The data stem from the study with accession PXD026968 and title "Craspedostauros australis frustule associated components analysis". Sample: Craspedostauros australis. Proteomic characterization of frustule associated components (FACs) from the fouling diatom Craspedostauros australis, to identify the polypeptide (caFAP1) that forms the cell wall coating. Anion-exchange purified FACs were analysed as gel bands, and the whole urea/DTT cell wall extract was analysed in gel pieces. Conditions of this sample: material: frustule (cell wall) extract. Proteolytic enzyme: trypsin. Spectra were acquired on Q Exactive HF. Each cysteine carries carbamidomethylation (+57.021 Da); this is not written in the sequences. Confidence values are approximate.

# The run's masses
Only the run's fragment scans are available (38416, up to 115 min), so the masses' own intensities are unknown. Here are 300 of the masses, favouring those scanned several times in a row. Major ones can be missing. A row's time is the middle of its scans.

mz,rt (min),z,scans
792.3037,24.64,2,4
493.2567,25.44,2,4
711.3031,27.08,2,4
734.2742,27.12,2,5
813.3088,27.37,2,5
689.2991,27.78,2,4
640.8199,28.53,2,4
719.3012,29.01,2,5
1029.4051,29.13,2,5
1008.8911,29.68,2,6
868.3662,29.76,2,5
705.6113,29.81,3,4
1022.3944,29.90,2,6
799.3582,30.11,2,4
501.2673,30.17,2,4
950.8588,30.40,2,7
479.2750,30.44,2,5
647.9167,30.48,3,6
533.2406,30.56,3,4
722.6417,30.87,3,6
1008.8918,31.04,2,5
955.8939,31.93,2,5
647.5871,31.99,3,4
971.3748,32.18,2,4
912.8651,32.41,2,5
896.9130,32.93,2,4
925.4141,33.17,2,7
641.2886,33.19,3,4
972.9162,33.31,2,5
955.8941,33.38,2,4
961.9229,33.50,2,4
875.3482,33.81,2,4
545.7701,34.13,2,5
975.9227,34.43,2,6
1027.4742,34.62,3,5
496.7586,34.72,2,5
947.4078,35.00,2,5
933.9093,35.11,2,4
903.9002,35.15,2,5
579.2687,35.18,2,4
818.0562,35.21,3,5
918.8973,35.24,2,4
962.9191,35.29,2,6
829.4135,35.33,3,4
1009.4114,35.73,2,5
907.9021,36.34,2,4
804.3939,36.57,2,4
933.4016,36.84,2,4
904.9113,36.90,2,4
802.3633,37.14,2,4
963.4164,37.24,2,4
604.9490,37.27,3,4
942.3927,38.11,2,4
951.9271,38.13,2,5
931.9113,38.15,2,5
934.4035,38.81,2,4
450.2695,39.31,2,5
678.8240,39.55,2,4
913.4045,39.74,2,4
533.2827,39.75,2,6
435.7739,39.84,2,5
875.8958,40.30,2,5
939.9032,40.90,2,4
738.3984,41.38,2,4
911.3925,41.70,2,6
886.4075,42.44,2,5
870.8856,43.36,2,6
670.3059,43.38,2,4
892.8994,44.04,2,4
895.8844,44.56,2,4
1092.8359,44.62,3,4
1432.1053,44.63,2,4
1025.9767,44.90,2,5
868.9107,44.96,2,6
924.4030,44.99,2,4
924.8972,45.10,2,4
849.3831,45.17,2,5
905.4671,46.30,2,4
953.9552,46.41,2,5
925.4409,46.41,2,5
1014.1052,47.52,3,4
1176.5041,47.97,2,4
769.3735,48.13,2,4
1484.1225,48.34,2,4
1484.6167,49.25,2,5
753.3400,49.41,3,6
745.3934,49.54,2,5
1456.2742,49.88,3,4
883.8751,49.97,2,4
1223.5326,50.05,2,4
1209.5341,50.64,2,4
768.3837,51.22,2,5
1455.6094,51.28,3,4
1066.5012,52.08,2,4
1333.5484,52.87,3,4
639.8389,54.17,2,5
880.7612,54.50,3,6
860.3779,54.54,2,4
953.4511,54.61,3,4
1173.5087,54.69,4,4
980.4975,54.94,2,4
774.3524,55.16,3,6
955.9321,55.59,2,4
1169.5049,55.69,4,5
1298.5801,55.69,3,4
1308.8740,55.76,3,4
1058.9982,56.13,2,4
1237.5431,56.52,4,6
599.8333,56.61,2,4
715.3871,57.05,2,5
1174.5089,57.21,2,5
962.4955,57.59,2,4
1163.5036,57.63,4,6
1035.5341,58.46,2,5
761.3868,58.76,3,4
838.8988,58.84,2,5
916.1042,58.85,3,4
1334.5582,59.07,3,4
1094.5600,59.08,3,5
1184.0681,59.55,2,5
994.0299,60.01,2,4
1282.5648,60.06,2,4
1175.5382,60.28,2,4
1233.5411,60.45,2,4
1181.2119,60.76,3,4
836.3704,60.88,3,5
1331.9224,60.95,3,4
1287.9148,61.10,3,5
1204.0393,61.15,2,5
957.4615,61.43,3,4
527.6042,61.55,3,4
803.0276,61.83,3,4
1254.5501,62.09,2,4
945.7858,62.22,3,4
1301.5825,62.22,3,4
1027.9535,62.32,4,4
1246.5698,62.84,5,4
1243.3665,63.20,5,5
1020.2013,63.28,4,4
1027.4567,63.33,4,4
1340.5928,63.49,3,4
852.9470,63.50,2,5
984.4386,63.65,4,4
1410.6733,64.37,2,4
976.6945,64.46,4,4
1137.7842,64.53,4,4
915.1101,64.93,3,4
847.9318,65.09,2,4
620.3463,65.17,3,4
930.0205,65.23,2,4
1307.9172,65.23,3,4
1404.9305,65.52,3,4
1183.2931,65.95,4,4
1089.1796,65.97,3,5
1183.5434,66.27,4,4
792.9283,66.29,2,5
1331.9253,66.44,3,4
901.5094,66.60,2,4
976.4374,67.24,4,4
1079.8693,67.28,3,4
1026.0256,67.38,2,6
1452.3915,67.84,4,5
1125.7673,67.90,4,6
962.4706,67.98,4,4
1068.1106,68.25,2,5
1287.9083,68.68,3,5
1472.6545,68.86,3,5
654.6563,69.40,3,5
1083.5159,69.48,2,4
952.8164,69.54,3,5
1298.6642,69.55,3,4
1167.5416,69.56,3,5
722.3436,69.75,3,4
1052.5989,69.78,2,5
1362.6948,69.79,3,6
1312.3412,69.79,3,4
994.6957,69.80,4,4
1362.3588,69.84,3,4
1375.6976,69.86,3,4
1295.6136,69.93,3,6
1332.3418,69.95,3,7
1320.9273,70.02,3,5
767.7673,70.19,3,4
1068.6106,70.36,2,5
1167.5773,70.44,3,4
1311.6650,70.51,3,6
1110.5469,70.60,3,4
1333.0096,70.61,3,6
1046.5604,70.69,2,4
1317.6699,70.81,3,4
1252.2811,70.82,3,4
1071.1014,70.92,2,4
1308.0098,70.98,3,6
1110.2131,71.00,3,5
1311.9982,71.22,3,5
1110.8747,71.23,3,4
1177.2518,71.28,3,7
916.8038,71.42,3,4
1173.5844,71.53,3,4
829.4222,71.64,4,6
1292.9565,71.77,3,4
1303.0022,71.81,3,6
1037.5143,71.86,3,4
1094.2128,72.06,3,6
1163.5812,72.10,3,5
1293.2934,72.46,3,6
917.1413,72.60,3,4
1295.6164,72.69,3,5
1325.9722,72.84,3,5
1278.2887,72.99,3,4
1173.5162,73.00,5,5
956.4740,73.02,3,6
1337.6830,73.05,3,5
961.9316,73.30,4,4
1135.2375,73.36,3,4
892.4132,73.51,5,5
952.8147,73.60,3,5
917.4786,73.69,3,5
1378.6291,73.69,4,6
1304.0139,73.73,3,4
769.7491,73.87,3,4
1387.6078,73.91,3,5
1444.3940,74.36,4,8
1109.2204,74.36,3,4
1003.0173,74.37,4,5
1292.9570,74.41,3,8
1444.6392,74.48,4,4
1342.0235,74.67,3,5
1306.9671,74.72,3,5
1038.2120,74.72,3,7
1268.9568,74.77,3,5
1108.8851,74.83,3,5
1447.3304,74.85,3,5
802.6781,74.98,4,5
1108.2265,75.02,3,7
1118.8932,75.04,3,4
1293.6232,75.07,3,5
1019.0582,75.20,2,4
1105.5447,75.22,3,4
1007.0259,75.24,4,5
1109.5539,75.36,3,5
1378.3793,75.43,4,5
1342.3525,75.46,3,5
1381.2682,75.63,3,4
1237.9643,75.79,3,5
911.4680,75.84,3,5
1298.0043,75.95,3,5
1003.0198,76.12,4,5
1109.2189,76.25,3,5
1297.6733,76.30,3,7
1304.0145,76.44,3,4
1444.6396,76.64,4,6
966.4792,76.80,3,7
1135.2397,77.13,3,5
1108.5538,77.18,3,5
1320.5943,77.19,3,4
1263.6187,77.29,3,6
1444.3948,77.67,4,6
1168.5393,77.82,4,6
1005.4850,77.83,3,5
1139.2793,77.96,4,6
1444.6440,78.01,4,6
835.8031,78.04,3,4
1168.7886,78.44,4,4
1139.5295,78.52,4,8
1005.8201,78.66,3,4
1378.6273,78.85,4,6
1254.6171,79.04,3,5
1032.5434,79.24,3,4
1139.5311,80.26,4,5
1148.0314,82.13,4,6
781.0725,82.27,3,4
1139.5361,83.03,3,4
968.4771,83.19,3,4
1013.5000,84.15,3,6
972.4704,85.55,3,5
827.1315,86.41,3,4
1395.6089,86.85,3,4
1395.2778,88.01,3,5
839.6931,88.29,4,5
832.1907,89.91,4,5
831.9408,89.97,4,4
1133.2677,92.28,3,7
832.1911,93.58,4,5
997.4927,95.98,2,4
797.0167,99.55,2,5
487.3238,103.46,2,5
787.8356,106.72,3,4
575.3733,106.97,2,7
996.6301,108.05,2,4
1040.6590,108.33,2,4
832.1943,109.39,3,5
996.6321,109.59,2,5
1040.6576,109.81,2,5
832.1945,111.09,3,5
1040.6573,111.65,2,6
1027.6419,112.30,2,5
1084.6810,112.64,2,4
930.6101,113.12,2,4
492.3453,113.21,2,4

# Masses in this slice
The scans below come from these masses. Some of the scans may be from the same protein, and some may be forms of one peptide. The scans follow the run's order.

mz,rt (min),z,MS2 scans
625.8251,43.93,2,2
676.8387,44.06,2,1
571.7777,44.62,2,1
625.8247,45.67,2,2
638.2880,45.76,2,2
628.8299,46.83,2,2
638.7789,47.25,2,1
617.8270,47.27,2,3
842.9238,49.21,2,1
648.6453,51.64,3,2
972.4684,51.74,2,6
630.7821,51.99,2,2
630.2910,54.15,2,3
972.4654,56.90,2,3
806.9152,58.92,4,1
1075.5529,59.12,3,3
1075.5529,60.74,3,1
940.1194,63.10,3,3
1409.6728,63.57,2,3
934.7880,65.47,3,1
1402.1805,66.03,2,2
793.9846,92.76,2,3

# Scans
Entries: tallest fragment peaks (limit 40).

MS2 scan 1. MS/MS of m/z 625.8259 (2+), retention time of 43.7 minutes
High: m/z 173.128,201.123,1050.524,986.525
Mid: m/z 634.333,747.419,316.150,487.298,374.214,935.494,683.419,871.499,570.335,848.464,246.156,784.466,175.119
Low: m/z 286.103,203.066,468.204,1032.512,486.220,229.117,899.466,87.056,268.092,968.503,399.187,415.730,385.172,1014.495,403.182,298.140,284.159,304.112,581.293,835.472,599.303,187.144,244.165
Peak annotations:
175.12 → y1 +R
246.16 → y2 +A
374.21 → y3 +Q
487.30 → y4 +I
634.33 → y5 +M[+15.9949]
747.42 → y6 +L
848.46 → y7 +T
935.49 → y8 +S
1050.52 → y9 +D
201.12 → b2 +SL
316.15 → b3 +D
403.18 → b4 +S
570.34 → y5-CH4SO
683.42 → y6-CH4SO
784.47 → y7-CH4SO
415.73 → y7-H2O++
871.50 → y8-CH4SO
986.53 → y9-CH4SO
1032.51 → y9-H2O
298.14 → b3-H2O
385.17 → b4-H2O
486.22 → b5-H2O
599.30 → b6-H2O
173.13 → a2
203.07 → DS internal
229.12 → LD internal
286.10 → DST-H2O internal
304.11 → DST internal
Candidate peptides:
- SLDSTLM[+15.9949]IQAR (almost certain, 99%)
Source protein: VWFD domain-containing protein (CAUS1442_LOCUS2812, A0A7R9WQ56)

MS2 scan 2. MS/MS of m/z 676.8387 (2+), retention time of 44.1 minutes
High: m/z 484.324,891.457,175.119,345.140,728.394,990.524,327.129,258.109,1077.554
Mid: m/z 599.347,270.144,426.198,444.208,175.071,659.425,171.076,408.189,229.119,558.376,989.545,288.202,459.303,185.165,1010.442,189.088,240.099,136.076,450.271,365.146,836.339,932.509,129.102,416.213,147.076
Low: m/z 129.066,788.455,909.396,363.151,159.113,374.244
Peak annotations:
175.12 → y1 +R
484.32 → y4 +PLV
599.35 → y5 +D
728.39 → y6 +E
891.46 → y7 +Y
990.52 → y8 +V
1077.55 → y9 +S
175.07 → b2 +SS
363.15 → b4 +TS
258.11 → b3-H2O
345.14 → b4-H2O
444.21 → b5-H2O
147.08 → a2
171.08 → ST-H2O internal
189.09 → ST internal
136.08 → imm(Y)
Candidate peptides:
- SSTSVYEDPLVR (almost certain, 99%)
Source protein: VWFD domain-containing protein (CAUS1442_LOCUS2812, A0A7R9WQ56)

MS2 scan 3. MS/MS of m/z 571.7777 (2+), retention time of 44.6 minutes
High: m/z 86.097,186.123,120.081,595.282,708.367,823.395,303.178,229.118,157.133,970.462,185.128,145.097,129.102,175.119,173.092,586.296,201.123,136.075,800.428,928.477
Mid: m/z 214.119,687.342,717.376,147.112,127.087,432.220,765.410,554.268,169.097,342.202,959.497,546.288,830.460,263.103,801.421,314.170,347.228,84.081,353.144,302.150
Peak annotations:
175.12 → y1 +R
303.18 → y3 +GA
432.22 → y4 +E
595.28 → y5 +Y
708.37 → y6 +L
823.40 → y7 +D
970.46 → y8 +F
173.09 → b2 +AT
302.15 → b3-H2O
145.10 → a2
201.12 → DL-CO internal
229.12 → DL internal
263.10 → FD internal
86.10 → imm(L/I)
120.08 → imm(F)
136.08 → imm(Y)
Candidate peptides:
- ATFDLYEGAR (almost certain, 99%)
Source protein: VWFD domain-containing protein (CAUS1442_LOCUS2812, A0A7R9WQ56)

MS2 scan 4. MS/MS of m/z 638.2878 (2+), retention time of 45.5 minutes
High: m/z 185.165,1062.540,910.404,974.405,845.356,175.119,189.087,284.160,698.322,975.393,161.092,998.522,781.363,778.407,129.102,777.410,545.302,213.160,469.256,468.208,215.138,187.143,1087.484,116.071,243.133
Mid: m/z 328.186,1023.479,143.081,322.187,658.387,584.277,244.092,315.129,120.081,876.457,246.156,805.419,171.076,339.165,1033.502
Peak annotations:
175.12 → y1 +R
322.19 → y2 +F
469.26 → y3 +F
584.28 → y4 +D
698.32 → y5 +N
845.36 → y6 +M[+15.9949]
974.41 → y7 +E
1087.48 → y8 +I
189.09 → b2 +ST
781.36 → y6-CH4SO
910.40 → y7-CH4SO
171.08 → b2-H2O
284.16 → b3-H2O
161.09 → a2
120.08 → imm(F)
Candidate peptides:
- STIEM[+15.9949]NDFFR (almost certain, 99%)
Source protein: VWFD domain-containing protein (CAUS1442_LOCUS2812, A0A7R9WQ56)

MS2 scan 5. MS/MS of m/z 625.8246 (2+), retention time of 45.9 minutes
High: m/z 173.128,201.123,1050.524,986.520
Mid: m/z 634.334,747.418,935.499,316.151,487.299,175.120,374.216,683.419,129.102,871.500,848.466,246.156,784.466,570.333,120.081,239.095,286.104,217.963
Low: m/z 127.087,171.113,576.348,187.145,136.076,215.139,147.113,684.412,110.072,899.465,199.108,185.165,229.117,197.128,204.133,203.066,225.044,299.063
The same precursor as scan 1, but 2 min later. Shared peaks include that scan's y2, y3, y4, y5, y6, y7, y8 and y9.
Peak annotations:
175.12 → y1 +R
246.16 → y2 +A
374.22 → y3 +Q
487.30 → y4 +I
634.33 → y5 +M[+15.9949]
747.42 → y6 +L
848.47 → y7 +T
935.50 → y8 +S
1050.52 → y9 +D
201.12 → b2 +SL
316.15 → b3 +D
570.33 → y5-CH4SO
683.42 → y6-CH4SO
784.47 → y7-CH4SO
871.50 → y8-CH4SO
173.13 → a2
187.15 → TL-CO internal
197.13 → TL-H2O internal
203.07 → DS internal
215.14 → TL internal
229.12 → LD internal
Candidate peptides:
- SLDSTLM[+15.9949]IQAR (almost certain, 99%)
Source protein: VWFD domain-containing protein (CAUS1442_LOCUS2812, A0A7R9WQ56)

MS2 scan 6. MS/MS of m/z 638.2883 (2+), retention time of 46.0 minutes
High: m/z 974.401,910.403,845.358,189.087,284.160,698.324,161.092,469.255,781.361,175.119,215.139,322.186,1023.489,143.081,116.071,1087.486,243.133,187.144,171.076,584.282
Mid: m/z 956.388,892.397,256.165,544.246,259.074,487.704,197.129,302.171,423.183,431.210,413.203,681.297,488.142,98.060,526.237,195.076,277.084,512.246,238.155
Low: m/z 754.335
The same precursor as scan 4. Recurring here: that scan's y1, y2, y3, y4, y5, y6, y7 and y8.
Peak annotations:
175.12 → y1 +R
322.19 → y2 +F
469.26 → y3 +F
584.28 → y4 +D
698.32 → y5 +N
845.36 → y6 +M[+15.9949]
423.18 → y6++
974.40 → y7 +E
487.70 → y7++
1087.49 → y8 +I
544.25 → y8++
189.09 → b2 +ST
302.17 → b3 +I
431.21 → b4 +E
681.30 → y5-NH3
781.36 → y6-CH4SO
910.40 → y7-CH4SO
956.39 → y7-H2O
1023.49 → y8-CH4SO
512.25 → y8-CH4SO++
171.08 → b2-H2O
284.16 → b3-H2O
413.20 → b4-H2O
161.09 → a2
187.14 → TI-CO internal
197.13 → TI-H2O internal
215.14 → TI internal
243.13 → IE internal
259.07 → EM[+15.9949]-H2O internal
277.08 → EM[+15.9949] internal
Candidate peptides:
- STIEM[+15.9949]NDFFR (almost certain, 99%)
Source protein: VWFD domain-containing protein (CAUS1442_LOCUS2812, A0A7R9WQ56)

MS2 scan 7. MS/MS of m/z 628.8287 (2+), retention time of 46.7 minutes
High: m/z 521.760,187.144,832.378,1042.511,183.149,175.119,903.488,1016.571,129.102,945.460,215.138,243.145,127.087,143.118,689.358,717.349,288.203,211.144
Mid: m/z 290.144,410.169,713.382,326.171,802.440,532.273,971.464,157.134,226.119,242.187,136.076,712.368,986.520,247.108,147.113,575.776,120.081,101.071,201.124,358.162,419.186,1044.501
Peak annotations:
175.12 → y1 +R
290.14 → y2 +D
419.19 → y3 +E
532.27 → y4 +L
717.35 → y6 +NA
832.38 → y7 +D
945.46 → y8 +L
1042.51 → y9 +P
521.76 → y9++
215.14 → b2 +TL
187.14 → a2
183.15 → LP-CO internal
211.14 → LP internal
326.17 → PLD internal
358.16 → LED internal
Candidate peptides:
- TLPLDNALEDR (almost certain, 99%)
Source protein: VWFD domain-containing protein (CAUS1442_LOCUS2812, A0A7R9WQ56)

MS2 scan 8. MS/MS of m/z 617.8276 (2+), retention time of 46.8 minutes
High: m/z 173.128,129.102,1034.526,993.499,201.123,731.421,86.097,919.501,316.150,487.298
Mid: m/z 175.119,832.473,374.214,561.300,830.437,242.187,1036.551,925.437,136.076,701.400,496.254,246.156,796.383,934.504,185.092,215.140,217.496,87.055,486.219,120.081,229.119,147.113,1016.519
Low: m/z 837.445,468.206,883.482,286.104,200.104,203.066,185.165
Against scan 5, this peptide measures about 15.99 Da lighter. Recurring here: scan 5's b2, b3, y1, y2, y3 and y4. Moved by the same mass: that scan's y6 to 731.42, y7 to 832.47, y8 to 919.50, y9 to 1034.53.
Peak annotations:
175.12 → y1 +R
246.16 → y2 +A
374.21 → y3 +Q
487.30 → y4 +I
731.42 → y6 +LM
832.47 → y7 +T
919.50 → y8 +S
1034.53 → y9 +D
201.12 → b2 +SL
316.15 → b3 +D
1016.52 → y9-H2O
486.22 → b5-H2O
173.13 → a2
200.10 → QA internal
203.07 → DS internal
215.14 → TL internal
229.12 → LD internal
86.10 → imm(L/I)
Candidate peptides:
- SLDSTLMIQAR (almost certain, 99%)
Source protein: VWFD domain-containing protein (CAUS1442_LOCUS2812, A0A7R9WQ56)

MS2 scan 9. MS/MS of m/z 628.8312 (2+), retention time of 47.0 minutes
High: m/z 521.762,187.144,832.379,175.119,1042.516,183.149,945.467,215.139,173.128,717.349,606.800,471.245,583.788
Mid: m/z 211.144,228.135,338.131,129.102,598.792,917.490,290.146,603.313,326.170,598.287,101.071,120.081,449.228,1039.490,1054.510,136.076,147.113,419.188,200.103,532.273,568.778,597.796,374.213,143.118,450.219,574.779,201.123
The same precursor as scan 7 and at about the same time. Recurring here: scan 7's y2, y3, y4, y6, y7, y8, y9 and y9++.
Peak annotations:
175.12 → y1 +R
290.15 → y2 +D
419.19 → y3 +E
532.27 → y4 +L
603.31 → y5 +A
717.35 → y6 +N
832.38 → y7 +D
945.47 → y8 +L
1042.52 → y9 +P
521.76 → y9++
215.14 → b2 +TL
187.14 → a2
183.15 → LP-CO internal
211.14 → LP internal
326.17 → PLD internal
Candidate peptides:
- TLPLDNALEDR (almost certain, 99%)
Source protein: VWFD domain-containing protein (CAUS1442_LOCUS2812, A0A7R9WQ56)

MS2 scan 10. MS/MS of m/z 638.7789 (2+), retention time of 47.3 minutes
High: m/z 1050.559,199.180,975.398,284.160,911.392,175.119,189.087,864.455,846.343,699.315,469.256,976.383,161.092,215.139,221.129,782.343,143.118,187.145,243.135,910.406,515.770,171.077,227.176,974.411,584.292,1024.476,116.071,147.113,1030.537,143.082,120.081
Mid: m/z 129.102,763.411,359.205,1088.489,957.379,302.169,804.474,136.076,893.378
Against scan 6, this peptide measures about 0.98 Da heavier. Shared peaks include that scan's b2, b3, y1, y3 and y4. Shifted by that mass: scan 6's y5 to 699.32, y6 to 846.34, y7 to 975.40, y8 to 1088.49.
Peak annotations:
175.12 → y1 +R
469.26 → y3 +FF
584.29 → y4 +D
699.32 → y5 +N[+0.9840]
846.34 → y6 +M[+15.9949]
975.40 → y7 +E
1088.49 → y8 +I
189.09 → b2 +ST
302.17 → b3 +I
782.34 → y6-CH4SO
911.39 → y7-CH4SO
957.38 → y7-H2O
1024.48 → y8-CH4SO
171.08 → b2-H2O
284.16 → b3-H2O
161.09 → a2
120.08 → imm(F)
Candidate peptides:
- STIEM[+15.9949]N[+0.9840]DFFR (almost certain, 99%)
Source protein: VWFD domain-containing protein (CAUS1442_LOCUS2812, A0A7R9WQ56)

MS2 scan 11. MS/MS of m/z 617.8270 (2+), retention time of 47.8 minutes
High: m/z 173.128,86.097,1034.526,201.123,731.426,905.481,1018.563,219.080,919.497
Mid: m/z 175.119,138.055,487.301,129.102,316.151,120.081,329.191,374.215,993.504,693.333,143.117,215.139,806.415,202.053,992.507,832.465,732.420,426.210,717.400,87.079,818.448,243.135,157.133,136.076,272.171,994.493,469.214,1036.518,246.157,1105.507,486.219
The same precursor as scan 8. Recurring here: that scan's y1, y2, y3, y4, y6, y7, y8 and y9.
Peak annotations:
175.12 → y1 +R
246.16 → y2 +A
374.22 → y3 +Q
487.30 → y4 +I
731.43 → y6 +LM
832.47 → y7 +T
919.50 → y8 +S
1034.53 → y9 +D
201.12 → b2 +SL
316.15 → b3 +D
486.22 → b5-H2O
173.13 → a2
215.14 → TL internal
86.10 → imm(L/I)
Candidate peptides:
- SLDSTLMIQAR (almost certain, 99%)
Source protein: VWFD domain-containing protein (CAUS1442_LOCUS2812, A0A7R9WQ56)

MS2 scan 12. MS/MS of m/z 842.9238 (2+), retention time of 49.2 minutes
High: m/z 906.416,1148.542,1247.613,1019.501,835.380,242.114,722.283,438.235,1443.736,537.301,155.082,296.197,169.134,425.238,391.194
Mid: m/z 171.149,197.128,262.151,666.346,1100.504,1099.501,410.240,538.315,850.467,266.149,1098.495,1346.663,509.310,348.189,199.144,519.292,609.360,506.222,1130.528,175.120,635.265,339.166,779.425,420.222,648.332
Peak annotations:
175.12 → y1 +R
262.15 → y2 +S
391.19 → y3 +E
506.22 → y4 +D
635.27 → y5 +E
835.38 → y7 +IS
906.42 → y8 +A
1019.50 → y9 +I
1148.54 → y10 +E
1247.61 → y11 +V
1443.74 → y13 +PV
155.08 → b2 +PG
242.11 → b3 +S
339.17 → b4 +P
438.24 → b5 +V
537.30 → b6 +V
666.35 → b7 +E
779.43 → b8 +I
850.47 → b9 +A
1130.53 → y10-H2O
420.22 → b5-H2O
519.29 → b6-H2O
648.33 → b7-H2O
410.24 → a5
509.31 → a6
169.13 → PV-CO internal
171.15 → VV-CO internal
197.13 → PV internal
199.14 → VV internal
296.20 → PVV internal
425.24 → PVVE internal
609.36 → PVVEIA internal
Candidate peptides:
- PGSPVVEIAISEDESR (almost certain, 99%)
Source protein: VWFD domain-containing protein (CAUS1442_LOCUS2812, A0A7R9WQ56)

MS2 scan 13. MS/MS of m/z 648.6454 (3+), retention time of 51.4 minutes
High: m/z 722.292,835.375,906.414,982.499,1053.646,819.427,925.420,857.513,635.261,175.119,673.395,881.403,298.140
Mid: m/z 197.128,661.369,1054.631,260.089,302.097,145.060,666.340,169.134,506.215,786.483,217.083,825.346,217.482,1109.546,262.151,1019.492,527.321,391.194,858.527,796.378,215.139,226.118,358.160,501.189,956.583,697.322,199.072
Against scan 12, this peptide measures about 259.08 Da heavier. Recurring here: scan 12's y1, y2, y3, y4, y5, y7, y8 and y9. Shifted by that mass: scan 12's b3 to 501.19 (b6 here), b5 to 697.32 (b8 here), b6 to 796.38 (b9 here), b7 to 925.42 (b10 here), b9 to 1109.55 (b12 here).
Peak annotations:
175.12 → y1 +R
262.15 → y2 +S
391.19 → y3 +E
506.22 → y4 +D
635.26 → y5 +E
722.29 → y6 +S
835.38 → y7 +I
906.41 → y8 +A
1019.49 → y9 +I
145.06 → b2 +SG
260.09 → b3 +D
501.19 → b6 +PGS
697.32 → b8 +PV
796.38 → b9 +V
925.42 → b10 +E
1109.55 → b12 +IA
169.13 → PV-CO internal
197.13 → PV internal
199.07 → SE-H2O internal
217.08 → SE internal
Candidate peptides:
- SGDPGSPVVEIAISEDESR (almost certain, 99%)
Source protein: VWFD domain-containing protein (CAUS1442_LOCUS2812, A0A7R9WQ56)

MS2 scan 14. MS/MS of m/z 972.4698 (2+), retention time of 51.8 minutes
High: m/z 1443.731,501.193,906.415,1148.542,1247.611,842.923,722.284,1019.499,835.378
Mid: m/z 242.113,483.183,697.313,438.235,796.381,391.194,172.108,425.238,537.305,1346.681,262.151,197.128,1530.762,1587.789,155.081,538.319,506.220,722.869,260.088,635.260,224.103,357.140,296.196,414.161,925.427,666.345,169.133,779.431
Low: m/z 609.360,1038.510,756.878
Same neutral mass as scan 13, in a different charge state and at about the same time. Recurring here: that scan's b10, y2, y3, y4, y5, y7, y8 and y9.
Peak annotations:
262.15 → y2 +SR
391.19 → y3 +E
506.22 → y4 +D
635.26 → y5 +E
835.38 → y7 +IS
906.42 → y8 +A
1019.50 → y9 +I
1148.54 → y10 +E
1247.61 → y11 +V
1346.68 → y12 +V
1443.73 → y13 +P
1530.76 → y14 +S
1587.79 → y15 +G
842.92 → y16++ +P
260.09 → b3 +SGD
357.14 → b4 +P
414.16 → b5 +G
501.19 → b6 +S
697.31 → b8 +PV
796.38 → b9 +V
925.43 → b10 +E
1038.51 → b11 +I
756.88 → y14-H2O++
483.18 → b6-H2O
155.08 → PG internal
169.13 → PV-CO internal
197.13 → PV internal
224.10 → PGS-H2O internal
242.11 → PGS internal
296.20 → PVV internal
425.24 → PVVE internal
438.24 → PGSPV internal
537.31 → PGSPVV internal
538.32 → PVVEI internal
609.36 → PVVEIA internal
Candidate peptides:
- SGDPGSPVVEIAISEDESR (highly likely, 90%)
Source protein: VWFD domain-containing protein (CAUS1442_LOCUS2812, A0A7R9WQ56)

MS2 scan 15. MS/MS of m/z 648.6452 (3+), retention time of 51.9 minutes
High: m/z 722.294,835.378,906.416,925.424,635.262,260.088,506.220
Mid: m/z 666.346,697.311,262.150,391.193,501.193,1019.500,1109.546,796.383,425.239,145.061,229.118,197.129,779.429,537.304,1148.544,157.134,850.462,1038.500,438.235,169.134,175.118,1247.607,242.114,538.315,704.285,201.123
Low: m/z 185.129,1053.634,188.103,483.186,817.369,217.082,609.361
The same precursor as scan 13. Shared peaks include that scan's y2, y3, y4, y5, y6, y7, y8 and y9.
Peak annotations:
175.12 → y1 +R
262.15 → y2 +S
391.19 → y3 +E
506.22 → y4 +D
635.26 → y5 +E
722.29 → y6 +S
835.38 → y7 +I
906.42 → y8 +A
1019.50 → y9 +I
1148.54 → y10 +E
1247.61 → y11 +V
145.06 → b2 +SG
260.09 → b3 +D
501.19 → b6 +PGS
697.31 → b8 +PV
796.38 → b9 +V
925.42 → b10 +E
1038.50 → b11 +I
1109.55 → b12 +A
704.29 → y6-H2O
817.37 → y7-H2O
483.19 → b6-H2O
157.13 → IA-CO internal
169.13 → PV-CO internal
185.13 → IA internal
197.13 → PV internal
201.12 → IS internal
217.08 → SE internal
229.12 → VE internal
242.11 → PGS internal
425.24 → PVVE internal
438.24 → PGSPV internal
537.30 → PGSPVV internal
609.36 → PVVEIA internal
Candidate peptides:
- SGDPGSPVVEIAISEDESR (almost certain, 99%)
Source protein: VWFD domain-containing protein (CAUS1442_LOCUS2812, A0A7R9WQ56)

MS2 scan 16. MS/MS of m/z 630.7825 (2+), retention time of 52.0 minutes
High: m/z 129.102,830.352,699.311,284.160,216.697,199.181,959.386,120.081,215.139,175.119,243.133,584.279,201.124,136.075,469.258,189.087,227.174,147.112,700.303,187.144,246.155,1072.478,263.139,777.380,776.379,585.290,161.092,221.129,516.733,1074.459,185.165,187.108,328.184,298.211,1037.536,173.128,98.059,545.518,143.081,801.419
Against scan 10, the neutral mass is about 15.99 Da lighter. Shared peaks include that scan's b2, y1, y3, y4 and y5. Shifted by that mass: scan 10's y6 to 830.35, y7 to 959.39, y8 to 1072.48.
Peak annotations:
175.12 → y1 +R
469.26 → y3 +FF
584.28 → y4 +D
699.31 → y5 +N[+0.9840]
830.35 → y6 +M
959.39 → y7 +E
1072.48 → y8 +I
189.09 → b2 +ST
284.16 → b3-H2O
161.09 → a2
120.08 → imm(F)
Candidate peptides:
- STIEMN[+0.9840]DFFR (almost certain, 99%)
Source protein: VWFD domain-containing protein (CAUS1442_LOCUS2812, A0A7R9WQ56)

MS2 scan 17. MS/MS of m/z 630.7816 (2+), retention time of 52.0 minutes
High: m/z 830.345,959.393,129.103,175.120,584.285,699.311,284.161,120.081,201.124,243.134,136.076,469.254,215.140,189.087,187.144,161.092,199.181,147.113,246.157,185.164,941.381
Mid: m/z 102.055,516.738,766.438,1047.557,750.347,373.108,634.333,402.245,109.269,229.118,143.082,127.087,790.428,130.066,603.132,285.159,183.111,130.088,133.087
The same precursor as scan 16 and at about the same time. Recurring here: scan 16's b2, y1, y3, y4, y5, y6 and y7.
Peak annotations:
175.12 → y1 +R
469.25 → y3 +FF
584.29 → y4 +D
699.31 → y5 +N[+0.9840]
830.35 → y6 +M
959.39 → y7 +E
189.09 → b2 +ST
941.38 → y7-H2O
284.16 → b3-H2O
161.09 → a2
187.14 → TI-CO internal
215.14 → TI internal
243.13 → IE internal
102.06 → imm(E)
120.08 → imm(F)
Candidate peptides:
- STIEMN[+0.9840]DFFR (almost certain, 99%)
Source protein: VWFD domain-containing protein (CAUS1442_LOCUS2812, A0A7R9WQ56)

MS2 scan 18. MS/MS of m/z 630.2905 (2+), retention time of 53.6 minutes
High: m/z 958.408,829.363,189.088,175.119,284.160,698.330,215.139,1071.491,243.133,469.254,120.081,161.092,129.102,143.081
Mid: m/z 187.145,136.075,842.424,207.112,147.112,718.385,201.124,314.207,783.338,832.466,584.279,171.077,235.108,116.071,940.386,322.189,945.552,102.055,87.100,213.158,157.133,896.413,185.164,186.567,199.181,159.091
Compared with scan 17, the neutral mass is about 0.98 Da lighter. Shared peaks include that scan's b2, y1, y3 and y4. Moved by the same mass: scan 17's y5 to 698.33, y6 to 829.36, y7 to 958.41.
Peak annotations:
175.12 → y1 +R
322.19 → y2 +F
469.25 → y3 +F
584.28 → y4 +D
698.33 → y5 +N
829.36 → y6 +M
958.41 → y7 +E
1071.49 → y8 +I
189.09 → b2 +ST
940.39 → y7-H2O
171.08 → b2-H2O
284.16 → b3-H2O
161.09 → a2
187.15 → TI-CO internal
215.14 → TI internal
243.13 → IE internal
102.06 → imm(E)
120.08 → imm(F)
Candidate peptides:
- STIEMNDFFR (almost certain, 99%)
Source protein: VWFD domain-containing protein (CAUS1442_LOCUS2812, A0A7R9WQ56)

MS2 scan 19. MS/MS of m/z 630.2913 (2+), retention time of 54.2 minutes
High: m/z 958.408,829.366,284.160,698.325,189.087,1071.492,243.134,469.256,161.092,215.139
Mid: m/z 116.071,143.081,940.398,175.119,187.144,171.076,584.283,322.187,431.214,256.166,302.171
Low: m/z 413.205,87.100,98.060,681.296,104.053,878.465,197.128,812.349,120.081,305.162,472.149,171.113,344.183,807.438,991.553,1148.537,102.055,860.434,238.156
Same precursor as scan 18. Recurring here: scan 18's y1, y2, y3, y4, y5, y6, y7 and y8.
Peak annotations:
175.12 → y1 +R
322.19 → y2 +F
469.26 → y3 +F
584.28 → y4 +D
698.33 → y5 +N
829.37 → y6 +M
958.41 → y7 +E
1071.49 → y8 +I
189.09 → b2 +ST
302.17 → b3 +I
431.21 → b4 +E
305.16 → y2-NH3
681.30 → y5-NH3
940.40 → y7-H2O
171.08 → b2-H2O
284.16 → b3-H2O
413.21 → b4-H2O
161.09 → a2
187.14 → TI-CO internal
197.13 → TI-H2O internal
215.14 → TI internal
243.13 → IE internal
344.18 → TIE internal
102.06 → imm(E)
104.05 → imm(M)
120.08 → imm(F)
Candidate peptides:
- STIEMNDFFR (almost certain, 99%)
Source protein: VWFD domain-containing protein (CAUS1442_LOCUS2812, A0A7R9WQ56)

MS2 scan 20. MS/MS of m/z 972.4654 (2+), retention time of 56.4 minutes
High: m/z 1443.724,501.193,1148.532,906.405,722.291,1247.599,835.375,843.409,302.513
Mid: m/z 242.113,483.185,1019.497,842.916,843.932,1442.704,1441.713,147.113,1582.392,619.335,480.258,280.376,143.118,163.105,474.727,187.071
Same neutral mass as scan 13, in a different charge state, but 5 min later. The peaks in common include scan 13's b6, y6, y7, y8 and y9.
Peak annotations:
722.29 → y6
835.38 → y7 +I
906.41 → y8 +A
1019.50 → y9 +I
1148.53 → y10 +E
1247.60 → y11 +V
1443.72 → y13 +PV
842.92 → y16++ +PGS
501.19 → b6
483.19 → b6-H2O
242.11 → PGS internal
Candidate peptides:
- SGDPGSPVVEIAISEDESR (highly likely, 90%)
Source protein: VWFD domain-containing protein (CAUS1442_LOCUS2812, A0A7R9WQ56)

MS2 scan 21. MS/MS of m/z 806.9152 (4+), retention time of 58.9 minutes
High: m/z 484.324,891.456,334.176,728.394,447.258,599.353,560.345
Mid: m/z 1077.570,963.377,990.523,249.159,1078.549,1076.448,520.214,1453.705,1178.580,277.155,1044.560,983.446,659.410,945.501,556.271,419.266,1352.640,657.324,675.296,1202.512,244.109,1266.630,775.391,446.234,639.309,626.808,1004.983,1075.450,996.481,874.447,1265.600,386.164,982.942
Against scan 2, the neutral mass is about 1871.97 Da heavier. The peaks in common include scan 2's y4, y5, y6, y7, y8 and y9.
Peak annotations:
484.32 → y4
599.35 → y5 +D
728.39 → y6 +E
891.46 → y7 +Y
446.23 → y7++
990.52 → y8 +V
1077.57 → y9 +S
1453.71 → y13
1004.98 → y18++
334.18 → b3 +AVY
447.26 → b4 +I
560.35 → b5 +L
659.41 → b6 +V
945.50 → b9 +DGN
1044.56 → b10 +V
996.48 → y18-NH3++
419.27 → a4
249.16 → YI-CO internal
277.16 → YI internal
386.16 → VDGN internal
556.27 → PTQTQ internal
Candidate peptides:
- AVYILVDGNVATPTQTQTSSTSVYEDPLVR (highly likely, 90%)
Source protein: VWFD domain-containing protein (CAUS1442_LOCUS2812, A0A7R9WQ56)

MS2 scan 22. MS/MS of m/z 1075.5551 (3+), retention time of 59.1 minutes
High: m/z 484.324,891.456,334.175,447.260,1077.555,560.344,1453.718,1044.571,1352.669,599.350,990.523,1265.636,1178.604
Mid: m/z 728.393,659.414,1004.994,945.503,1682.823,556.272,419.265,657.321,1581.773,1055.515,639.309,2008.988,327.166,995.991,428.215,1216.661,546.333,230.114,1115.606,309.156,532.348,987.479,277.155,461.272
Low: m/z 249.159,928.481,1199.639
The same neutral mass as scan 21, in a different charge state and at about the same time. Shared peaks include that scan's y4, y5, y6, y7, y8, y9, y13 and y18++.
Peak annotations:
484.32 → y4
599.35 → y5 +D
728.39 → y6 +E
891.46 → y7 +Y
990.52 → y8 +V
1077.56 → y9 +S
1178.60 → y10 +T
1265.64 → y11 +S
1352.67 → y12 +S
1453.72 → y13 +T
1581.77 → y14 +Q
1682.82 → y15 +T
2008.99 → y18 +PTQ
1004.99 → y18++
1055.52 → y19++ +T
334.18 → b3 +AVY
447.26 → b4 +I
560.34 → b5 +L
659.41 → b6 +V
945.50 → b9 +DGN
1044.57 → b10 +V
1115.61 → b11 +A
1216.66 → b12 +T
995.99 → y18-H2O++
928.48 → b9-NH3
1199.64 → b12-NH3
419.27 → a4
532.35 → a5
230.11 → TQ internal
249.16 → YI-CO internal
277.16 → YI internal
309.16 → PTQ-H2O internal
327.17 → PTQ internal
428.22 → TPTQ internal
556.27 → PTQTQ internal
657.32 → PTQTQT internal
Candidate peptides:
- AVYILVDGNVATPTQTQTSSTSVYEDPLVR (almost certain, 99%)
Source protein: VWFD domain-containing protein (CAUS1442_LOCUS2812, A0A7R9WQ56)

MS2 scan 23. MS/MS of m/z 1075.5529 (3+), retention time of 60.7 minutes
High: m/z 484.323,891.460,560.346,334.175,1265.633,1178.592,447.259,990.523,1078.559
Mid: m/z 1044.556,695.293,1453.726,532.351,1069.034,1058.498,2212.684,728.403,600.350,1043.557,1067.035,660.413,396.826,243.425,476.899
Same neutral mass as scan 21, in a different charge state, but 2 min later. Shared peaks include scan 21's b4, b5, b10, y4, y6, y7, y8 and y13.
Peak annotations:
484.32 → y4
728.40 → y6 +ED
891.46 → y7 +Y
990.52 → y8 +V
1178.59 → y10 +TS
1265.63 → y11 +S
1453.73 → y13 +TS
334.18 → b3 +AVY
447.26 → b4 +I
560.35 → b5 +L
1044.56 → b10
532.35 → a5
Candidate peptides:
- AVYILVDGNVATPTQTQTSSTSVYEDPLVR (highly likely, 90%)
Source protein: VWFD domain-containing protein (CAUS1442_LOCUS2812, A0A7R9WQ56)

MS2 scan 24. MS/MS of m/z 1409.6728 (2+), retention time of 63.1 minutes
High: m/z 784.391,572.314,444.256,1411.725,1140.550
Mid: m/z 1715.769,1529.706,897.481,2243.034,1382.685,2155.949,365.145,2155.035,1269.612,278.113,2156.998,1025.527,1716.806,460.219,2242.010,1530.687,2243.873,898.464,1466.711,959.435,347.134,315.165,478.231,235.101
Peak annotations:
444.26 → y4
572.31 → y5 +Q
784.39 → y7 +PD
897.48 → y8 +L
1025.53 → y9 +Q
1140.55 → y10 +D
1269.61 → y11 +E
1382.69 → y12 +L
1529.71 → y13 +M[+15.9949]
2155.04 → y18
2242.01 → y19 +S
278.11 → b2 +YN
365.15 → b3 +S
478.23 → b4 +I
347.13 → b3-H2O
460.22 → b4-H2O
315.17 → NSI internal
Candidate peptides:
- YNSIVSPDNLWM[+15.9949]LEDQLPDQPTAR (almost certain, 99%)
Source protein: VWFD domain-containing protein (CAUS1442_LOCUS2812, A0A7R9WQ56)

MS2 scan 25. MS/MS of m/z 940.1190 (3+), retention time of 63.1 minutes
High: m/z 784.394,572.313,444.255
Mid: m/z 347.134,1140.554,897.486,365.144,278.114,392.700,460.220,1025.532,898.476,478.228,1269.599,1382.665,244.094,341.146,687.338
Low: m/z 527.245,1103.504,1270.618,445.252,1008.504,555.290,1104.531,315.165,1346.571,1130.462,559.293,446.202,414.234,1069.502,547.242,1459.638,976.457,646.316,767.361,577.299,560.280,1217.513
Same neutral mass as scan 24, in a different charge state and at about the same time. The peaks in common include scan 24's b4, y4, y5, y7, y8, y9, y10 and y11.
Peak annotations:
444.26 → y4
572.31 → y5 +Q
687.34 → y6 +D
784.39 → y7 +P
392.70 → y7++
897.49 → y8 +L
1025.53 → y9 +Q
1140.55 → y10 +D
1269.60 → y11 +E
278.11 → b2 +YN
365.14 → b3 +S
478.23 → b4 +I
577.30 → b5 +V
555.29 → y5-NH3
767.36 → y7-NH3
1008.50 → y9-NH3
1069.50 → y18-NH3++
347.13 → b3-H2O
460.22 → b4-H2O
559.29 → b5-H2O
646.32 → b6-H2O
244.09 → DQ internal
315.17 → NSI internal
341.15 → PDQ internal
414.23 → NSIV internal
Candidate peptides:
- YNSIVSPDNLWM[+15.9949]LEDQLPDQPTAR (almost certain, 98%)
Source protein: VWFD domain-containing protein (CAUS1442_LOCUS2812, A0A7R9WQ56)

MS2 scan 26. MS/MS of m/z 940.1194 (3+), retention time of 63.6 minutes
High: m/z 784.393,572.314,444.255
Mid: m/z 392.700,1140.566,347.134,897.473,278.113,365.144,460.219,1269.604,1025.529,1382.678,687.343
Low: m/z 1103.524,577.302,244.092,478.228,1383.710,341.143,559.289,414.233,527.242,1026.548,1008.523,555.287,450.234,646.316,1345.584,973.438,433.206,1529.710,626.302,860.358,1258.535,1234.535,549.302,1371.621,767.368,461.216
The same precursor as scan 25. Recurring here: scan 25's y5, y6, y7, y7++, y8, y9, y10 and y11.
Peak annotations:
444.26 → y4
572.31 → y5 +Q
687.34 → y6 +D
784.39 → y7 +P
392.70 → y7++
897.47 → y8 +L
1025.53 → y9 +Q
1140.57 → y10 +D
1269.60 → y11 +E
1382.68 → y12 +L
1529.71 → y13 +M[+15.9949]
278.11 → b2 +YN
365.14 → b3 +S
478.23 → b4 +I
577.30 → b5 +V
1103.52 → b10
555.29 → y5-NH3
767.37 → y7-NH3
1008.52 → y9-NH3
626.30 → y11-H2O++
347.13 → b3-H2O
460.22 → b4-H2O
559.29 → b5-H2O
646.32 → b6-H2O
973.44 → b9-NH3
450.23 → a4
549.30 → a5
244.09 → DQ internal
341.14 → PDQ internal
414.23 → NSIV internal
Candidate peptides:
- YNSIVSPDNLWM[+15.9949]LEDQLPDQPTAR (almost certain, 99%)
Source protein: VWFD domain-containing protein (CAUS1442_LOCUS2812, A0A7R9WQ56)

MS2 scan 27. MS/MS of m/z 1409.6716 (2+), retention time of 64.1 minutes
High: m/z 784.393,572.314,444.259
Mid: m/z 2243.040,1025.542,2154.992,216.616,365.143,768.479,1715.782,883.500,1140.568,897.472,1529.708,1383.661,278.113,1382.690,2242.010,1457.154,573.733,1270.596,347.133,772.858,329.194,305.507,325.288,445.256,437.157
Same precursor as scan 24. Recurring here: that scan's y7, y8, y9, y10, y12, y13, y18 and y19.
Peak annotations:
444.26 → y4
572.31 → y5 +Q
784.39 → y7 +PD
897.47 → y8 +L
1025.54 → y9 +Q
1140.57 → y10 +D
1382.69 → y12 +LE
1529.71 → y13 +M[+15.9949]
1715.78 → y14 +W
2154.99 → y18
2242.01 → y19 +S
278.11 → b2 +YN
365.14 → b3 +S
329.19 → y3-H2O
347.13 → b3-H2O
Candidate peptides:
- YNSIVSPDNLWM[+15.9949]LEDQLPDQPTAR (almost certain, 99%)
Source protein: VWFD domain-containing protein (CAUS1442_LOCUS2812, A0A7R9WQ56)

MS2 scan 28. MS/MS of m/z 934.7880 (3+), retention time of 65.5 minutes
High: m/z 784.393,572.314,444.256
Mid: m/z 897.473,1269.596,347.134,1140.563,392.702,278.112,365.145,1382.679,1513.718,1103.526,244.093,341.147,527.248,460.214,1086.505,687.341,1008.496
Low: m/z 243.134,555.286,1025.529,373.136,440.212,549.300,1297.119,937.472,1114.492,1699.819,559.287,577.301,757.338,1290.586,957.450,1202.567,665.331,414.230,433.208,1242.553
Compared with scan 27, the neutral mass is about 15.99 Da lighter. Shared peaks include scan 27's b3, y4, y5, y7, y8, y9, y10 and y12. Shifted by that mass: that scan's y13 to 1513.72, y14 to 1699.82.
Peak annotations:
444.26 → y4
572.31 → y5 +Q
687.34 → y6 +D
784.39 → y7 +P
392.70 → y7++
897.47 → y8 +L
1025.53 → y9 +Q
1140.56 → y10 +D
1269.60 → y11 +E
1382.68 → y12 +L
1513.72 → y13 +M
1699.82 → y14 +W
278.11 → b2 +YN
365.15 → b3 +S
577.30 → b5 +IV
1103.53 → b10
555.29 → y5-NH3
1008.50 → y9-NH3
347.13 → b3-H2O
460.21 → b4-H2O
559.29 → b5-H2O
1086.51 → b10-NH3
549.30 → a5
243.13 → LE internal
244.09 → DQ internal
341.15 → PDQ internal
373.14 → EDQ internal
440.21 → PDNL internal
Candidate peptides:
- YNSIVSPDNLWMLEDQLPDQPTAR (almost certain, 99%)
Source protein: VWFD domain-containing protein (CAUS1442_LOCUS2812, A0A7R9WQ56)

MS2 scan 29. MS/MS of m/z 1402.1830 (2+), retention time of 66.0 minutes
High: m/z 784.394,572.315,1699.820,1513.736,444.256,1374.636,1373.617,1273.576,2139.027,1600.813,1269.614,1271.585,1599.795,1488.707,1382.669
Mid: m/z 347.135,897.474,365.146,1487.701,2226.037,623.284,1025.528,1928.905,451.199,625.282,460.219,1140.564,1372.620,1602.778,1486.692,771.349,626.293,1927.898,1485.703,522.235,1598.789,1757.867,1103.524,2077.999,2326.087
Peak annotations:
444.26 → y4
572.32 → y5 +Q
784.39 → y7 +PD
897.47 → y8 +L
1025.53 → y9 +Q
1140.56 → y10 +D
1269.61 → y11 +E
1382.67 → y12 +L
1513.74 → y13 +M
1699.82 → y14 +W
2139.03 → y18
2226.04 → y19 +S
365.15 → b3 +YNS
1103.52 → b10
347.14 → b3-H2O
460.22 → b4-H2O
1271.59 → b11-H2O
626.29 → PDNLW internal
Candidate peptides:
- YNSIVSPDNLWMLEDQLPDQPTAR selected as M+1 (almost certain, 99%)
Source protein: VWFD domain-containing protein (CAUS1442_LOCUS2812, A0A7R9WQ56)

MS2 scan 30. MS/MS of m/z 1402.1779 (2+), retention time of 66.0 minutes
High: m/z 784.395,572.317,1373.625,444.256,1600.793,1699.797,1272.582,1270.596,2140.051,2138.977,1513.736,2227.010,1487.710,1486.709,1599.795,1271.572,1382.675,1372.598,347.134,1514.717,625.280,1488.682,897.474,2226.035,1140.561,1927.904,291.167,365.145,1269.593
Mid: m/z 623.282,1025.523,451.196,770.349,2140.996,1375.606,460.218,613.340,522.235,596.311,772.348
Peak annotations:
444.26 → y4
572.32 → y5 +Q
784.40 → y7 +PD
897.47 → y8 +L
1025.52 → y9 +Q
1140.56 → y10 +D
1269.59 → y11 +E
1382.68 → y12 +L
1513.74 → y13 +M
1699.80 → y14 +W
2138.98 → y18
2226.04 → y19 +S
365.15 → b3 +YNS
347.13 → b3-H2O
460.22 → b4-H2O
1272.58 → b11-NH3
1270.60 → y11 M+1
Candidate peptides:
- YNSIVSPDNLWMLEDQLPDQPTAR selected as M+1 (almost certain, 98%)
Source protein: VWFD domain-containing protein (CAUS1442_LOCUS2812, A0A7R9WQ56)

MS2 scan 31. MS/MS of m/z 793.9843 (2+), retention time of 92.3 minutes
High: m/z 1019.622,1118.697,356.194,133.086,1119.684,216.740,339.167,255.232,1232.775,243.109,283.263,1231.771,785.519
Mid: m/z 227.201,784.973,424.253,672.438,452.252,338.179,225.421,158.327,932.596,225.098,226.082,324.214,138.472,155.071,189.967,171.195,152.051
Peak annotations:
672.44 → y6
785.52 → y7 +I
932.60 → y8 +F
1019.62 → y9 +S
1118.70 → y10 +V
1231.77 → y11 +L
243.11 → b2 +QN
356.19 → b3 +L
225.10 → b2-H2O
226.08 → b2-NH3
338.18 → b3-H2O
339.17 → b3-NH3
452.25 → b4-NH3
784.97 → prec-H2O++
1232.78 → y11 M+1
Candidate peptides:
- QNLLVSFITAIVIR (almost certain, 99%)
Source protein: VWFD domain-containing protein (CAUS1442_LOCUS2812, A0A7R9WQ56)

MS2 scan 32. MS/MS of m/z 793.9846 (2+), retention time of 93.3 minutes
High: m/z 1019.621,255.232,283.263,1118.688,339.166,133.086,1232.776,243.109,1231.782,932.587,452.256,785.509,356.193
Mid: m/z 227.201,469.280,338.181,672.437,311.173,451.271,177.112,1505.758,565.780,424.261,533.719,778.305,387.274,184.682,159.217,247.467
Same precursor as scan 31. The peaks in common include that scan's b2, b3, y6, y7, y8, y9, y10 and y11.
Peak annotations:
387.27 → y3 +VIR
672.44 → y6 +TAI
785.51 → y7 +I
932.59 → y8 +F
1019.62 → y9 +S
1118.69 → y10 +V
1231.78 → y11 +L
243.11 → b2 +QN
356.19 → b3 +L
469.28 → b4 +L
338.18 → b3-H2O
339.17 → b3-NH3
451.27 → b4-H2O
452.26 → b4-NH3
1232.78 → y11 M+1
Candidate peptides:
- QNLLVSFITAIVIR (almost certain, 99%)
Source protein: VWFD domain-containing protein (CAUS1442_LOCUS2812, A0A7R9WQ56)

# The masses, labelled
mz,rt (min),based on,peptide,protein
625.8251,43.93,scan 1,SLDSTLM[+15.9949]IQAR,VWFD domain-containing protein (A0A7R9WQ56)
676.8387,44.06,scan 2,SSTSVYEDPLVR,VWFD domain-containing protein (A0A7R9WQ56)
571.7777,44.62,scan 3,ATFDLYEGAR,VWFD domain-containing protein (A0A7R9WQ56)
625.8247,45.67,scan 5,SLDSTLM[+15.9949]IQAR,VWFD domain-containing protein (A0A7R9WQ56)
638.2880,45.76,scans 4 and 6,STIEM[+15.9949]NDFFR,VWFD domain-containing protein (A0A7R9WQ56)
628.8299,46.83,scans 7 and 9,TLPLDNALEDR,VWFD domain-containing protein (A0A7R9WQ56)
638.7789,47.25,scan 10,STIEM[+15.9949]N[+0.9840]DFFR,VWFD domain-containing protein (A0A7R9WQ56)
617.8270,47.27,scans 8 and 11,SLDSTLMIQAR,VWFD domain-containing protein (A0A7R9WQ56)
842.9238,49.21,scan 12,PGSPVVEIAISEDESR,VWFD domain-containing protein (A0A7R9WQ56)
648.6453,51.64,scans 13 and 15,SGDPGSPVVEIAISEDESR,VWFD domain-containing protein (A0A7R9WQ56)
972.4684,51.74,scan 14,SGDPGSPVVEIAISEDESR,VWFD domain-containing protein (A0A7R9WQ56)
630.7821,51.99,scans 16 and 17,STIEMN[+0.9840]DFFR,VWFD domain-containing protein (A0A7R9WQ56)
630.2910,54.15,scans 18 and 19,STIEMNDFFR,VWFD domain-containing protein (A0A7R9WQ56)
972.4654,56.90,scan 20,SGDPGSPVVEIAISEDESR,VWFD domain-containing protein (A0A7R9WQ56)
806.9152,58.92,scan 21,AVYILVDGNVATPTQTQTSSTSVYEDPLVR,VWFD domain-containing protein (A0A7R9WQ56)
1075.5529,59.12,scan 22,AVYILVDGNVATPTQTQTSSTSVYEDPLVR,VWFD domain-containing protein (A0A7R9WQ56)
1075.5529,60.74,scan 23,AVYILVDGNVATPTQTQTSSTSVYEDPLVR,VWFD domain-containing protein (A0A7R9WQ56)
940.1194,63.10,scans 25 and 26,YNSIVSPDNLWM[+15.9949]LEDQLPDQPTAR,VWFD domain-containing protein (A0A7R9WQ56)
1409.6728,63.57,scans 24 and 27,YNSIVSPDNLWM[+15.9949]LEDQLPDQPTAR,VWFD domain-containing protein (A0A7R9WQ56)
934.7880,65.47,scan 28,YNSIVSPDNLWMLEDQLPDQPTAR,VWFD domain-containing protein (A0A7R9WQ56)
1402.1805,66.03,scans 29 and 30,YNSIVSPDNLWMLEDQLPDQPTAR selected as M+1,VWFD domain-containing protein (A0A7R9WQ56)
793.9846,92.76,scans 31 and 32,QNLLVSFITAIVIR,VWFD domain-containing protein (A0A7R9WQ56)

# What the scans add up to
- Scans 1, 2, 3, 4, 5, 6, 7, 8, 9, 10, 11, 12, 13, 14, 15, 16, 17, 18, 19, 20, 21, 22, 23, 24, 25, 26, 27, 28, 29, 30, 31 and 32: 10 peptides of VWFD domain-containing protein (CAUS1442_LOCUS2812, A0A7R9WQ56). These scans cover residues 490-499, 620-654, 660-669, 793-803 and 807-869 of its 1328 residues.